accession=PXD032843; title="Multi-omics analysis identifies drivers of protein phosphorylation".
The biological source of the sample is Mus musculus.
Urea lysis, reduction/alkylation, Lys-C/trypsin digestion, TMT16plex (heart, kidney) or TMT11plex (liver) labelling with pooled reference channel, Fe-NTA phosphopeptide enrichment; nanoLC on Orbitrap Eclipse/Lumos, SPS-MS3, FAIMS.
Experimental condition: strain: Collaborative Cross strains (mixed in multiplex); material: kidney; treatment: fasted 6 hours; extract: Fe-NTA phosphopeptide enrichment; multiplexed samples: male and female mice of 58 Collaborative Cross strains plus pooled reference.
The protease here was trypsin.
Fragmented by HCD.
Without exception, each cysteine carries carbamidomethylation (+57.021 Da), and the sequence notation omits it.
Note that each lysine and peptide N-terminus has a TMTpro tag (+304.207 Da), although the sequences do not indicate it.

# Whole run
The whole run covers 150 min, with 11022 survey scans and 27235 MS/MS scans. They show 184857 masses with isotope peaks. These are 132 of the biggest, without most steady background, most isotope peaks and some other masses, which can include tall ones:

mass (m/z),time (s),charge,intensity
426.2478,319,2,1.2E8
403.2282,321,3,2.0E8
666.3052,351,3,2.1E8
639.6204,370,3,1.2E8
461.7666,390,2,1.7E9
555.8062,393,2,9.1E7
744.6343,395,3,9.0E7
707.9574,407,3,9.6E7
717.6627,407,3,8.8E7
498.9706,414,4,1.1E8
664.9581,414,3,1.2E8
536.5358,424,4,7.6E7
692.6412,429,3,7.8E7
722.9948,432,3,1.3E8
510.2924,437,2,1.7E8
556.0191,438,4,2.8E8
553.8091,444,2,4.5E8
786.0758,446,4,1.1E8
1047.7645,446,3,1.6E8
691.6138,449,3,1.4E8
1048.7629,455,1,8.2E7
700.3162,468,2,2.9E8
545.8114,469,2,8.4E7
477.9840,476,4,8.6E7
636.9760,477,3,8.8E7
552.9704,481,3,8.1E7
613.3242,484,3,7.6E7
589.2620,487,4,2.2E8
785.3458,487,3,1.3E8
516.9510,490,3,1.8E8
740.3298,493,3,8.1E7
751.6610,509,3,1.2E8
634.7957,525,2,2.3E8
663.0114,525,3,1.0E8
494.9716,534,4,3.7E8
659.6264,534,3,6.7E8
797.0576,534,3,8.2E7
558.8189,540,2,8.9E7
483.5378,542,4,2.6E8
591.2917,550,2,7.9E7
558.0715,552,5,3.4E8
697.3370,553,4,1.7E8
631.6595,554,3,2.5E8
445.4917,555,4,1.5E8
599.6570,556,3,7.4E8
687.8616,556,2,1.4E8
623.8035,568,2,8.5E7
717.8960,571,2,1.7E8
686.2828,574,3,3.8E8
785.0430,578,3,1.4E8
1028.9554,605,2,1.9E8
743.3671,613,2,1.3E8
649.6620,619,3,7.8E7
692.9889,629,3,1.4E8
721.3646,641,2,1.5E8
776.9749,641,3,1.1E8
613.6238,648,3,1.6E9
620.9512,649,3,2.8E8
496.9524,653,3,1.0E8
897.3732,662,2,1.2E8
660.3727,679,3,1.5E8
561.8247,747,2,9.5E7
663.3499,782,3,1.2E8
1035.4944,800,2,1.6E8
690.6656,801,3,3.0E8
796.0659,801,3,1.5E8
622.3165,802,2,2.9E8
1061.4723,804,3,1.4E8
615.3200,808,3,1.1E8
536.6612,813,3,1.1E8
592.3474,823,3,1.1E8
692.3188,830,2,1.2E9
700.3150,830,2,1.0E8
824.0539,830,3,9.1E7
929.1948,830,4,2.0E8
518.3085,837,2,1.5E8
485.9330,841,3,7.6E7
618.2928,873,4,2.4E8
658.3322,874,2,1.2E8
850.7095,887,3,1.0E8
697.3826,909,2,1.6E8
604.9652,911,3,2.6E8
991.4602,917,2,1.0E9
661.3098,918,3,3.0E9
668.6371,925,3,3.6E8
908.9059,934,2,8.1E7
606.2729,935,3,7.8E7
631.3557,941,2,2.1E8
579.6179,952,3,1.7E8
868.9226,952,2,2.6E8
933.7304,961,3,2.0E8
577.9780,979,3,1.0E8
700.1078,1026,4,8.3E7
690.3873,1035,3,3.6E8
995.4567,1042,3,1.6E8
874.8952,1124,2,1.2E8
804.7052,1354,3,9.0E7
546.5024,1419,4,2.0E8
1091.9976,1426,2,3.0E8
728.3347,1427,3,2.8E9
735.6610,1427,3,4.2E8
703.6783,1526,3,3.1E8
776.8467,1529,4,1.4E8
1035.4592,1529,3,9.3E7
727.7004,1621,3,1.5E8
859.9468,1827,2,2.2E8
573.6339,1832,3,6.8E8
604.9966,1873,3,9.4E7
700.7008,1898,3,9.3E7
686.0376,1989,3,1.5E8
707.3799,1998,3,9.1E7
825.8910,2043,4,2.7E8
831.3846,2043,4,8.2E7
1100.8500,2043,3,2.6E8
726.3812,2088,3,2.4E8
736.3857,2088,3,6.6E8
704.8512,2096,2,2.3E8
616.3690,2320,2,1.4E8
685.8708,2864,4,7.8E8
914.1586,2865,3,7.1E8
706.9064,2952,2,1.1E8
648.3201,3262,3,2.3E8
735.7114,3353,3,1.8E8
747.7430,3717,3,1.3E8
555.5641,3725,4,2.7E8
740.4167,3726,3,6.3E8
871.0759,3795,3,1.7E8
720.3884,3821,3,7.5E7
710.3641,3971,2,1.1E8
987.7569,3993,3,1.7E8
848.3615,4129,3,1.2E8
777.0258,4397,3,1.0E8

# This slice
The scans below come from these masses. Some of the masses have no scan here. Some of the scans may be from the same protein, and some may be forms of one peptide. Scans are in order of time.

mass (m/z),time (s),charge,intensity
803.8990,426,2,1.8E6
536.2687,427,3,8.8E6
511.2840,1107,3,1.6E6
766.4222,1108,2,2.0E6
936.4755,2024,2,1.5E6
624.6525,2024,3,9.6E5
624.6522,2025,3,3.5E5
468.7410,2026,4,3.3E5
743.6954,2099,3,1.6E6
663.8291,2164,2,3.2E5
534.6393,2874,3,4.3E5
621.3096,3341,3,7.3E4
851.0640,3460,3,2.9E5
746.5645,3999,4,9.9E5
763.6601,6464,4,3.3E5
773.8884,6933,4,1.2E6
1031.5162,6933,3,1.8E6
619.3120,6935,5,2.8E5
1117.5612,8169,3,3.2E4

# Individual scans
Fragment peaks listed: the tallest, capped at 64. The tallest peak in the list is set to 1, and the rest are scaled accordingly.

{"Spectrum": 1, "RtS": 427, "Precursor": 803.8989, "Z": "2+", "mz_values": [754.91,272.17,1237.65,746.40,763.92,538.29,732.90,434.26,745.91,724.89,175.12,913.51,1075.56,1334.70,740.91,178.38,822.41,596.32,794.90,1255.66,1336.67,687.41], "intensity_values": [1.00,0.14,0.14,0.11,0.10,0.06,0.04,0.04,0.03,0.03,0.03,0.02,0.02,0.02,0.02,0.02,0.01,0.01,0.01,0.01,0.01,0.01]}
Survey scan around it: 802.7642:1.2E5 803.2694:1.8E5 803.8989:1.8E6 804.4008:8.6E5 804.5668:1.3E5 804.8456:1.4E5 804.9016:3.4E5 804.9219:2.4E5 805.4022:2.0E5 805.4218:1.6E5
Sequence: EPRPETPGS[Phospho]PR [0.98]
Labelled peaks:
mz,ion
175.12,y_1
272.17,y_2
434.26,b_1
538.29,y_10-H3PO4++
596.32,y_6-H3PO4
687.41,b_3
754.91,prec-H3PO4++
794.90,prec-H2O++
822.41,y_8-H3PO4
913.51,b_5
1075.56,y_10-H3PO4
1237.65,b_9-H3PO4
1334.70,b_10-H3PO4

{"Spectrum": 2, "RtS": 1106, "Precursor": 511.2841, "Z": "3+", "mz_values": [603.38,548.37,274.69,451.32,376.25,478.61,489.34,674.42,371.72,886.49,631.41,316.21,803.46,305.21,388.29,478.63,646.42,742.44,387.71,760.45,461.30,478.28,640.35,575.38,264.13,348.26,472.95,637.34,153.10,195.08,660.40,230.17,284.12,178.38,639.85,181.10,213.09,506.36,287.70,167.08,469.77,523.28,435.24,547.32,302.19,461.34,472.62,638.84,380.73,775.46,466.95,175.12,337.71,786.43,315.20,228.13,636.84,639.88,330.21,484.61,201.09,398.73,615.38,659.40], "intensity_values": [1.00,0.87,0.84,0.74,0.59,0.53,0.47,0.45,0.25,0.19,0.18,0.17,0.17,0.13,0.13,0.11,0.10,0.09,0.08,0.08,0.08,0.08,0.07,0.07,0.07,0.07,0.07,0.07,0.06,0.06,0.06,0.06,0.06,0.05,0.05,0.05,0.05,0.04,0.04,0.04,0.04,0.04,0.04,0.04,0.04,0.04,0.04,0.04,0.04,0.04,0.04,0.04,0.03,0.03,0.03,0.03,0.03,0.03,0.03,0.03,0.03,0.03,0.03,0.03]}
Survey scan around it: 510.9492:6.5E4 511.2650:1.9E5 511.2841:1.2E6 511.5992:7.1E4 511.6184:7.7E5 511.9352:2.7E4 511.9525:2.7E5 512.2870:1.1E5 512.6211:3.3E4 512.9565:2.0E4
Sequence: ALNAET[Phospho]PK [0.99]
Labelled peaks:
mz,ion
201.09,int AE
228.13,int LN
274.69,y_2++
305.21,tag ion
316.21,y_3-H3PO4++
348.26,a_1
376.25,b_1
380.73,y_4-H3PO4++
451.32,y_1
461.34,a_2
478.63,prec-H3PO4+++
489.34,b_2
548.37,y_2
575.38,a_3
603.38,b_3
631.41,y_3-H3PO4
646.42,a_4
674.42,b_4
760.45,y_4-H3PO4
775.46,a_5
786.43,b_5-NH3
803.46,b_5
886.49,b_6-H3PO4

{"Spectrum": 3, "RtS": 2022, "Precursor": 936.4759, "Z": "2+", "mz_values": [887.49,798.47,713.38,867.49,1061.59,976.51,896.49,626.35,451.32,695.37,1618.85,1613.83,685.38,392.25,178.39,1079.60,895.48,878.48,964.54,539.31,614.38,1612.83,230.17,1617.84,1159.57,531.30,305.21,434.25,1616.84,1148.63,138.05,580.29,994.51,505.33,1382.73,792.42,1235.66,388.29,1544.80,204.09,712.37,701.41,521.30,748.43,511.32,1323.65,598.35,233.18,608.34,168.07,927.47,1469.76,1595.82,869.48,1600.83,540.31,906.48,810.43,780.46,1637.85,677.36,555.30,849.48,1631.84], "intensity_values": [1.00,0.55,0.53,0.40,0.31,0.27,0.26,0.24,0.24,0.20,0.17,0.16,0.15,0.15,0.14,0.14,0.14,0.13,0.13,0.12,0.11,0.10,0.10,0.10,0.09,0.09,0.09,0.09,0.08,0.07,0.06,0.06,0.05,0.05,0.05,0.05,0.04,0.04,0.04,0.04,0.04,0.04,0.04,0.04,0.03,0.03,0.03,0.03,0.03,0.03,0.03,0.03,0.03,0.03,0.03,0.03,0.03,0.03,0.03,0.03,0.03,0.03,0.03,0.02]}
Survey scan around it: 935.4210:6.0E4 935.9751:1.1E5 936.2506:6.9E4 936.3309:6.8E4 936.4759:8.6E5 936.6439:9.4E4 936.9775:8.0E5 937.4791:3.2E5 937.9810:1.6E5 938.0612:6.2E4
Sequence: SFSSPPS[Phospho]PSYK [0.99]
Labelled peaks:
mz,ion
305.21,tag ion
392.25,b_1
434.25,y_5-H3PO4++
451.32,y_1
511.32,a_2
521.30,b_2-H2O
531.30,y_7-H3PO4++
539.31,b_2
580.29,y_7++
598.35,a_3
608.34,b_3-H2O
614.38,y_2
626.35,b_3
685.38,a_4
695.37,b_4-H2O
701.41,y_3
713.38,b_4
780.46,y_4-H2O
792.42,b_5-H2O
798.47,y_4
810.43,b_5
867.49,y_5-H3PO4
887.49,prec-H3PO4++
927.47,prec-H2O++
964.54,y_6-H3PO4
976.51,b_7-H3PO4
1061.59,y_7-H3PO4
1148.63,y_8-H3PO4
1159.57,y_7
1235.66,y_9-H3PO4
1323.65,b_10-H3PO4
1382.73,y_10-H3PO4

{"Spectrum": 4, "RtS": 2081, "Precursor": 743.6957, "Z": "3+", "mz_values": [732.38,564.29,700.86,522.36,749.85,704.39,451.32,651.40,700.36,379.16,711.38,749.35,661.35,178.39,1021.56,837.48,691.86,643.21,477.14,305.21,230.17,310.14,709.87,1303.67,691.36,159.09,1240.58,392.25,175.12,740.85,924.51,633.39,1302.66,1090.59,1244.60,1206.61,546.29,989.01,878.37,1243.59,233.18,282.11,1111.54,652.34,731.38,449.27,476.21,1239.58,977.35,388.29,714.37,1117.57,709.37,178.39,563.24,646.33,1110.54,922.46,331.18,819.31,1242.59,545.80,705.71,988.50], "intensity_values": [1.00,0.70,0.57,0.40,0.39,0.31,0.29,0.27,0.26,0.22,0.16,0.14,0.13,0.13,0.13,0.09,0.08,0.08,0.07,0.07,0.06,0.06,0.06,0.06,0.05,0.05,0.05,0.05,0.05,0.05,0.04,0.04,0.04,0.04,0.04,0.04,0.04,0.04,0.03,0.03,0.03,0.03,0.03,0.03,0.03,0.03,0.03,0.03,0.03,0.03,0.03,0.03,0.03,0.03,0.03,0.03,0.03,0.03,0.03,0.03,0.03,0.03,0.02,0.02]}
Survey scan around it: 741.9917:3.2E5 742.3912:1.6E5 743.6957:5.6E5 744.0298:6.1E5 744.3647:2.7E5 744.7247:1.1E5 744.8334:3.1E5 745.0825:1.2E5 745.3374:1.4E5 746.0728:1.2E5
Sequence: SGDPAPPDS[Phospho]PSWEAK [0.99]
Labelled peaks:
mz,ion
159.09,immonium W
305.21,tag ion
310.14,int PPD
392.25,b_1
449.27,b_2
451.32,y_1
477.14,int PPDS[Phospho]
522.36,y_2
545.80,y_7-H3PO4++
564.29,b_3
633.39,y_3-H2O
651.40,y_3
661.35,b_4
700.36,y_10-H3PO4++
704.39,a_5
714.37,b_5-H2O
732.38,b_5
749.35,y_10++
837.48,y_4
924.51,y_5
1021.56,y_6
1090.59,y_7-H3PO4
1110.54,b_9-H3PO4
1111.54,b_9-H3PO4 iso1
1302.66,y_9-H3PO4
1303.67,y_9-H3PO4 iso1

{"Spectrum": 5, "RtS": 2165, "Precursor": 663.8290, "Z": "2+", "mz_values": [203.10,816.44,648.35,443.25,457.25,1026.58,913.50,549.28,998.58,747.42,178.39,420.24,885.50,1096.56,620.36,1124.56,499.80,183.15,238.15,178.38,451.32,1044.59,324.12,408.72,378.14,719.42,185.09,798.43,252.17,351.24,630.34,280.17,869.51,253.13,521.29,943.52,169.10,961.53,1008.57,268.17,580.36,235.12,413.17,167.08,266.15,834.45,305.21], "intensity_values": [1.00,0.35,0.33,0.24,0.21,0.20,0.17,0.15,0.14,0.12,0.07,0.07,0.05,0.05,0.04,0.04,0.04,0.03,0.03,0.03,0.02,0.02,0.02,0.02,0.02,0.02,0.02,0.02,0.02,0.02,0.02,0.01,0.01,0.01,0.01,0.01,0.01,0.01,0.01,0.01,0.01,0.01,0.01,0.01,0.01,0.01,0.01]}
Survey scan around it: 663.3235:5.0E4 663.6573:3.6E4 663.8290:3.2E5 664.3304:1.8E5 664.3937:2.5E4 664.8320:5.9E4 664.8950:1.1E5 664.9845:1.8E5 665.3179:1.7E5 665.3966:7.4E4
Sequence: DEVVS[Phospho]PLPS [0.99]
Labelled peaks:
mz,ion
185.09,y_2-H2O
203.10,y_2
305.21,tag ion
378.14,int S[Phospho]PL
420.24,b_1
521.29,a_2
549.28,b_2
620.36,a_3
630.34,b_3-H2O
648.35,b_3
719.42,a_4
747.42,b_4
816.44,b_5-H3PO4
913.50,b_6-H3PO4
1026.58,b_7-H3PO4
1096.56,a_7
1124.56,b_7

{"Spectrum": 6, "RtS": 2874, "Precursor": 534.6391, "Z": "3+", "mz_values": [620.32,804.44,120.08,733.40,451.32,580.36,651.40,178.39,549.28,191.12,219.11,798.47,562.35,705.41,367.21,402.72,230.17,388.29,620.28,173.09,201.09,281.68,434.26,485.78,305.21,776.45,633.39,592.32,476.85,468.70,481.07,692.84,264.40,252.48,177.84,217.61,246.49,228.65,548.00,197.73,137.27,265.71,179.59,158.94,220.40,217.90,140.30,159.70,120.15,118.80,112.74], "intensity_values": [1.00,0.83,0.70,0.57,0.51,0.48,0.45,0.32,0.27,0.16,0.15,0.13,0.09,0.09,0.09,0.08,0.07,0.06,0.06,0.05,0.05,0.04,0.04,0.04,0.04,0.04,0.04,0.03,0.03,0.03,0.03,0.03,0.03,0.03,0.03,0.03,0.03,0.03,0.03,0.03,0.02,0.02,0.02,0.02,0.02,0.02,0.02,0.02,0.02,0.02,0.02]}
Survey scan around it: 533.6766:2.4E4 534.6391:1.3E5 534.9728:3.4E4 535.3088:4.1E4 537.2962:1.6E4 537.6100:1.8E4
Sequence: EDAIAFAEK [0.99]
Labelled peaks:
mz,ion
120.08,immonium F
173.09,int AE-CO
191.12,int AF-CO
201.09,int AE
219.11,int AF
281.68,y_2-H2O++
305.21,tag ion
434.26,b_1
451.32,y_1
549.28,b_2
562.35,y_2-H2O
580.36,y_2
592.32,a_3
620.32,b_3
633.39,y_3-H2O
651.40,y_3
705.41,a_4
733.40,b_4
776.45,a_5
798.47,y_4
804.44,b_5

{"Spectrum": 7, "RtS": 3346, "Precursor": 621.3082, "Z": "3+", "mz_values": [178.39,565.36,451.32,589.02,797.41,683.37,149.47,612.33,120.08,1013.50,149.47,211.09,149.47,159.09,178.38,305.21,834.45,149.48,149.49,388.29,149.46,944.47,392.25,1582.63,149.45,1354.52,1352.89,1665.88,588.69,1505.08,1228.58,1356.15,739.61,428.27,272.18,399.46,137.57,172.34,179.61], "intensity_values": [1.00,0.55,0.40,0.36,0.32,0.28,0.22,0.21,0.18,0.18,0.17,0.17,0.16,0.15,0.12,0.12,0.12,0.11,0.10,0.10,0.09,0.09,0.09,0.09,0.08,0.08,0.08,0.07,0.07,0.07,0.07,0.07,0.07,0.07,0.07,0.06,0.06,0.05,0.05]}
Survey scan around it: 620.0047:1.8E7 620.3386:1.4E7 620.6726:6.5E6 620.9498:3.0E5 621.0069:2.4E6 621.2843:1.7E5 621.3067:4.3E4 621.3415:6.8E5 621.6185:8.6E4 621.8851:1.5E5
Sequence: SYGANFS[Phospho]WNK [0.98]
Labelled peaks:
mz,ion
120.08,immonium F
159.09,immonium W
305.21,tag ion
392.25,b_1
451.32,y_1
565.36,y_2
612.33,b_3
683.37,b_4
797.41,b_5
944.47,b_6
1013.50,b_7-H3PO4

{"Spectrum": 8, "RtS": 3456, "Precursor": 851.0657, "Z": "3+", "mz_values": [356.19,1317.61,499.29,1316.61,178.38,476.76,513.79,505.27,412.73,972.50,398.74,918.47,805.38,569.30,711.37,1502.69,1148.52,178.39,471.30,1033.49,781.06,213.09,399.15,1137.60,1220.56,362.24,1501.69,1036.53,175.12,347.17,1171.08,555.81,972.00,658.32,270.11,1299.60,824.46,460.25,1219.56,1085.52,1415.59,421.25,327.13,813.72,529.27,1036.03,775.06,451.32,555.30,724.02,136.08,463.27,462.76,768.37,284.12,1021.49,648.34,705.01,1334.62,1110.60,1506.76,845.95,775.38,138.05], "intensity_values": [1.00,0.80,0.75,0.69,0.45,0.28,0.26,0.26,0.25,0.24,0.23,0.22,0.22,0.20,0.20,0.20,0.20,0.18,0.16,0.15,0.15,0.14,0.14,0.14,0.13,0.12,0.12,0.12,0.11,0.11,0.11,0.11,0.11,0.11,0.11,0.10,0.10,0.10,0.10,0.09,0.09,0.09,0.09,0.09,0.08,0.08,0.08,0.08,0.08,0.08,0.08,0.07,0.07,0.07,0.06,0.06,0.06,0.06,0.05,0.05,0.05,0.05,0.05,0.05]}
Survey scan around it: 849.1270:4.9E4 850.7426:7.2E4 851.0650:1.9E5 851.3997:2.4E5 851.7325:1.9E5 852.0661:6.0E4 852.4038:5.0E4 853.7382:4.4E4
Sequence: GHPDLQGQPADDIFES[Phospho]IGDR [0.99]
Labelled peaks:
mz,ion
175.12,y_1
213.09,int PD
284.12,int PAD
347.17,y_3
356.19,b_4++
362.24,b_1
399.15,int PADD
412.73,b_5++
460.25,y_4
471.30,a_2
476.76,b_6++
499.29,b_2
505.27,b_7++
529.27,y_5-H3PO4
569.30,b_8++
658.32,y_6-H3PO4
711.37,b_4
768.37,b_12++
805.38,y_7-H3PO4
824.46,b_5
918.47,y_8-H3PO4
1033.49,y_9-H3PO4
1137.60,b_8
1148.52,y_10-H3PO4
1219.56,y_11-H3PO4
1220.56,y_11-H3PO4 iso1
1316.61,y_12-H3PO4
1317.61,y_12-H3PO4 iso1
1501.69,y_14-H3PO4
1502.69,y_14-H3PO4 iso1

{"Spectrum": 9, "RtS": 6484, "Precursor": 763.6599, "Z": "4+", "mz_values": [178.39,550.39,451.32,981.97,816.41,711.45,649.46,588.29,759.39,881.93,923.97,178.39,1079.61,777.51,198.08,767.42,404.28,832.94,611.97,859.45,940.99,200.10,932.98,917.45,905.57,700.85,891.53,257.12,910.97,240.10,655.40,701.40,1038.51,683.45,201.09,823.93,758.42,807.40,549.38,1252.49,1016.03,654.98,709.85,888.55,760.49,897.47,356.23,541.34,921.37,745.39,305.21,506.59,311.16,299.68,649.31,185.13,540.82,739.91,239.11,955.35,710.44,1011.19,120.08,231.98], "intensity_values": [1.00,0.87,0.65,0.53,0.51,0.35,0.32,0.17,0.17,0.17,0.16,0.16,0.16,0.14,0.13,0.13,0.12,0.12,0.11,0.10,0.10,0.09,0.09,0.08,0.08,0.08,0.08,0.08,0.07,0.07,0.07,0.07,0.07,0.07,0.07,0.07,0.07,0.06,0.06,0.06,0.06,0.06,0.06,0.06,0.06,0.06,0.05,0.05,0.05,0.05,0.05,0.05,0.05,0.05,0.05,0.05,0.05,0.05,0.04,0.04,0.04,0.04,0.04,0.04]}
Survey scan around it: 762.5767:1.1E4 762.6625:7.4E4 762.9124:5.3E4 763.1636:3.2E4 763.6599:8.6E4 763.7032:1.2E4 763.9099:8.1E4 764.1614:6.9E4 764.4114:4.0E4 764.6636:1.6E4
Sequence: VHGLPTTS[Phospho]PSGVNMAELAQQVVK [0.70]; else VHGLPTT[Phospho]SPSGVNMAELAQQVVK [0.10]; else VHGLPTTSPS[Phospho]GVNMAELAQQVVK [0.10]; else VHGLPT[Phospho]TSPSGVNMAELAQQVVK [0.10]
Labelled peaks, assuming the first:
mz,ion
185.13,int LA
200.10,int AQ
201.09,int AE
257.12,int QQ
299.68,b_3++
305.21,tag ion
356.23,b_4++
404.28,b_1
451.32,y_1
541.34,b_2
550.39,y_2
649.46,y_3
683.45,a_4
700.85,b_11-H2O++
709.85,b_11++
711.45,b_4
759.39,b_12++
760.49,y_4-NH3
767.42,b_13-H3PO4++
777.51,y_4
807.40,b_13-H2O++
816.41,b_13++
832.94,b_14-H3PO4++
881.93,b_14++
888.55,y_5-NH3
891.53,b_6-H2O
905.57,y_5
917.45,b_15++
932.98,b_16-H3PO4++
981.97,b_16++
1038.51,b_17++
1079.61,b_8-H3PO4

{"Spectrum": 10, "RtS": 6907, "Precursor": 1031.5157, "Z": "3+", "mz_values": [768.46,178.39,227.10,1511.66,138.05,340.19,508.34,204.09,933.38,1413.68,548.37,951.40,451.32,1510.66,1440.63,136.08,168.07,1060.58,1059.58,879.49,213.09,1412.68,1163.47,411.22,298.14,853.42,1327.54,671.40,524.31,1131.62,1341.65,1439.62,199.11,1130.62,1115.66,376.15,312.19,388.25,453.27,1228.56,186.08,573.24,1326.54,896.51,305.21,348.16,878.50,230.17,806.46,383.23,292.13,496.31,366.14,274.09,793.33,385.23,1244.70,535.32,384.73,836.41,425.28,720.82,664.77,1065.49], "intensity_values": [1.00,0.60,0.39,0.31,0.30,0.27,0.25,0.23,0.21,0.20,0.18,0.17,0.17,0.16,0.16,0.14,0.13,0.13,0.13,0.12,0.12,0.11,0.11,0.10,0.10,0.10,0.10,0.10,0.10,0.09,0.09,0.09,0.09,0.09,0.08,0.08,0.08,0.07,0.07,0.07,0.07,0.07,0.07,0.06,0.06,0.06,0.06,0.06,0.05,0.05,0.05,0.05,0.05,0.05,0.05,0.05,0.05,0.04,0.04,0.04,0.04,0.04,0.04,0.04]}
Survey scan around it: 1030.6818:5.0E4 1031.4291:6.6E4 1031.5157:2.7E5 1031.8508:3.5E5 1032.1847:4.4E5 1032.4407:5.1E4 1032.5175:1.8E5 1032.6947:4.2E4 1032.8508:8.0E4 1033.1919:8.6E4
Sequence: T[Phospho]FCGTPDYIAPEIIAYQPYGK [0.95]
Labelled peaks:
mz,ion
136.08,immonium Y
199.11,int TP
213.09,int PD
227.10,int PE
292.13,int YQ
298.14,int APE
305.21,tag ion
340.19,int PEI
376.15,int PDY
384.73,y_4++
411.22,int IAPE
451.32,y_1
453.27,int PEII
508.34,y_2
524.31,int PEIIA
535.32,b_2-H3PO4
671.40,y_3
768.46,y_4
793.33,b_3
853.42,b_5-H3PO4
879.49,y_5-NH3
896.51,y_5
933.38,b_5-H2O
951.40,b_5
1059.58,y_6
1060.58,y_6 iso1
1065.49,b_7-H3PO4
1130.62,y_7
1131.62,y_7 iso1
1163.47,b_7
1228.56,b_8-H3PO4
1326.54,b_8
1327.54,b_8 iso1
1341.65,b_9-H3PO4
1412.68,b_10-H3PO4
1439.62,b_9
1440.63,b_9 iso1
1510.66,b_10

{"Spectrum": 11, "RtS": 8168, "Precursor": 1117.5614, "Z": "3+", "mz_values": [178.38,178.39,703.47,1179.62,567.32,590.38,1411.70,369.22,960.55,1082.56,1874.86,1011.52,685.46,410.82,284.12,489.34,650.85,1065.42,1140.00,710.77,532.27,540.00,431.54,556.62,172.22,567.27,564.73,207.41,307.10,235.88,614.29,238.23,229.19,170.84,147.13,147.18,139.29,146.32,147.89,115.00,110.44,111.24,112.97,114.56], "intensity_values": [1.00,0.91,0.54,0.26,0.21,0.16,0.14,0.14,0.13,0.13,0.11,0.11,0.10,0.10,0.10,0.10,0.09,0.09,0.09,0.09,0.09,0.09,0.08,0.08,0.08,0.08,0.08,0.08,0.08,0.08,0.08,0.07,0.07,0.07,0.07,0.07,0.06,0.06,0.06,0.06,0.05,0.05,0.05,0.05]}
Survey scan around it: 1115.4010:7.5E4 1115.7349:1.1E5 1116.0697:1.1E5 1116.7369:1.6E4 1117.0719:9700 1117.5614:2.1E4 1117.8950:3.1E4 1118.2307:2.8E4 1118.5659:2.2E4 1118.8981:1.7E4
Sequence: AITLPCGPGEVLDLTYS[Phospho]PPAEAFPTPPR [0.85]; else other [0.15]
Labelled peaks:
mz,ion
284.12,int PGE
369.22,y_3
489.34,b_2
567.32,y_5
590.38,b_3
685.46,b_4-H2O
703.47,b_4
960.55,b_6
1082.56,y_10
1179.62,y_11
1411.70,y_13-H3PO4

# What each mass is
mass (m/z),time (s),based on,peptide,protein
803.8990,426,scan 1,EPRPETPGS[Phospho]PR,Uncharacterized protein C6orf132 homolog (Q91Z58)
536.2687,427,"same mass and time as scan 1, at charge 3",EPRPETPGS[Phospho]PR,Uncharacterized protein C6orf132 homolog (Q91Z58)
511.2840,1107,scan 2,ALNAET[Phospho]PK,Mepce
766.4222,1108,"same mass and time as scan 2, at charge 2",ALNAET[Phospho]PK,Mepce
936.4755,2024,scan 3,SFSSPPS[Phospho]PSYK,Uncharacterized protein C6orf132 homolog (Q91Z58)
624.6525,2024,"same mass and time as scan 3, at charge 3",SFSSPPS[Phospho]PSYK,Uncharacterized protein C6orf132 homolog (Q91Z58)
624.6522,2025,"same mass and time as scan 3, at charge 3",SFSSPPS[Phospho]PSYK,Uncharacterized protein C6orf132 homolog (Q91Z58)
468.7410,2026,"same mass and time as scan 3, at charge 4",SFSSPPS[Phospho]PSYK,Uncharacterized protein C6orf132 homolog (Q91Z58)
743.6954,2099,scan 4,SGDPAPPDS[Phospho]PSWEAK,Scaf1
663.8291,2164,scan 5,DEVVS[Phospho]PLPS,Mepce
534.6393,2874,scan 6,EDAIAFAEK,Ndufs4
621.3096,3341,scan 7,SYGANFS[Phospho]WNK,Ndufs4
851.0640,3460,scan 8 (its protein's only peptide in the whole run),GHPDLQGQPADDIFES[Phospho]IGDR,Lman1 (rests on one peptide)
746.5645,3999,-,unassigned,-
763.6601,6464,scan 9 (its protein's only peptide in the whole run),VHGLPTTS[Phospho]PSGVNMAELAQQVVK (site uncertain),Tfeb (rests on one peptide)
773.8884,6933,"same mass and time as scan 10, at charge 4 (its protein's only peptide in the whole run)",T[Phospho]FCGTPDYIAPEIIAYQPYGK,Prkcb (or a close relative) (rests on one peptide)
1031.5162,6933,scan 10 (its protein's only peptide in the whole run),T[Phospho]FCGTPDYIAPEIIAYQPYGK,Prkcb (or a close relative) (rests on one peptide)
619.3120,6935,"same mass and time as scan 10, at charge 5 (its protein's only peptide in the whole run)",T[Phospho]FCGTPDYIAPEIIAYQPYGK,Prkcb (or a close relative) (rests on one peptide)
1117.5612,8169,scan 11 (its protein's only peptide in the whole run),AITLPCGPGEVLDLTYS[Phospho]PPAEAFPTPPR,Sbno2 (rests on one peptide)

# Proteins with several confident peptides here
- Scans 1 and 3: 2 peptides of Uncharacterized protein C6orf132 homolog (Q91Z58). These scans cover residues 360-370 and 978-988 of its 1206 residues.
- Scans 2 and 5: 2 peptides of 7SK snRNA methylphosphate capping enzyme (Mepce, Q8K3A9). These scans cover residues 183-190 and 303-311 of its 666 residues.
- Scans 6 and 7: 2 peptides of NADH dehydrogenase [ubiquinone] iron-sulfur protein 4, mitochondrial (Ndufs4, Q9CXZ1). These scans cover residues 132-140 and 159-168 of its 175 residues.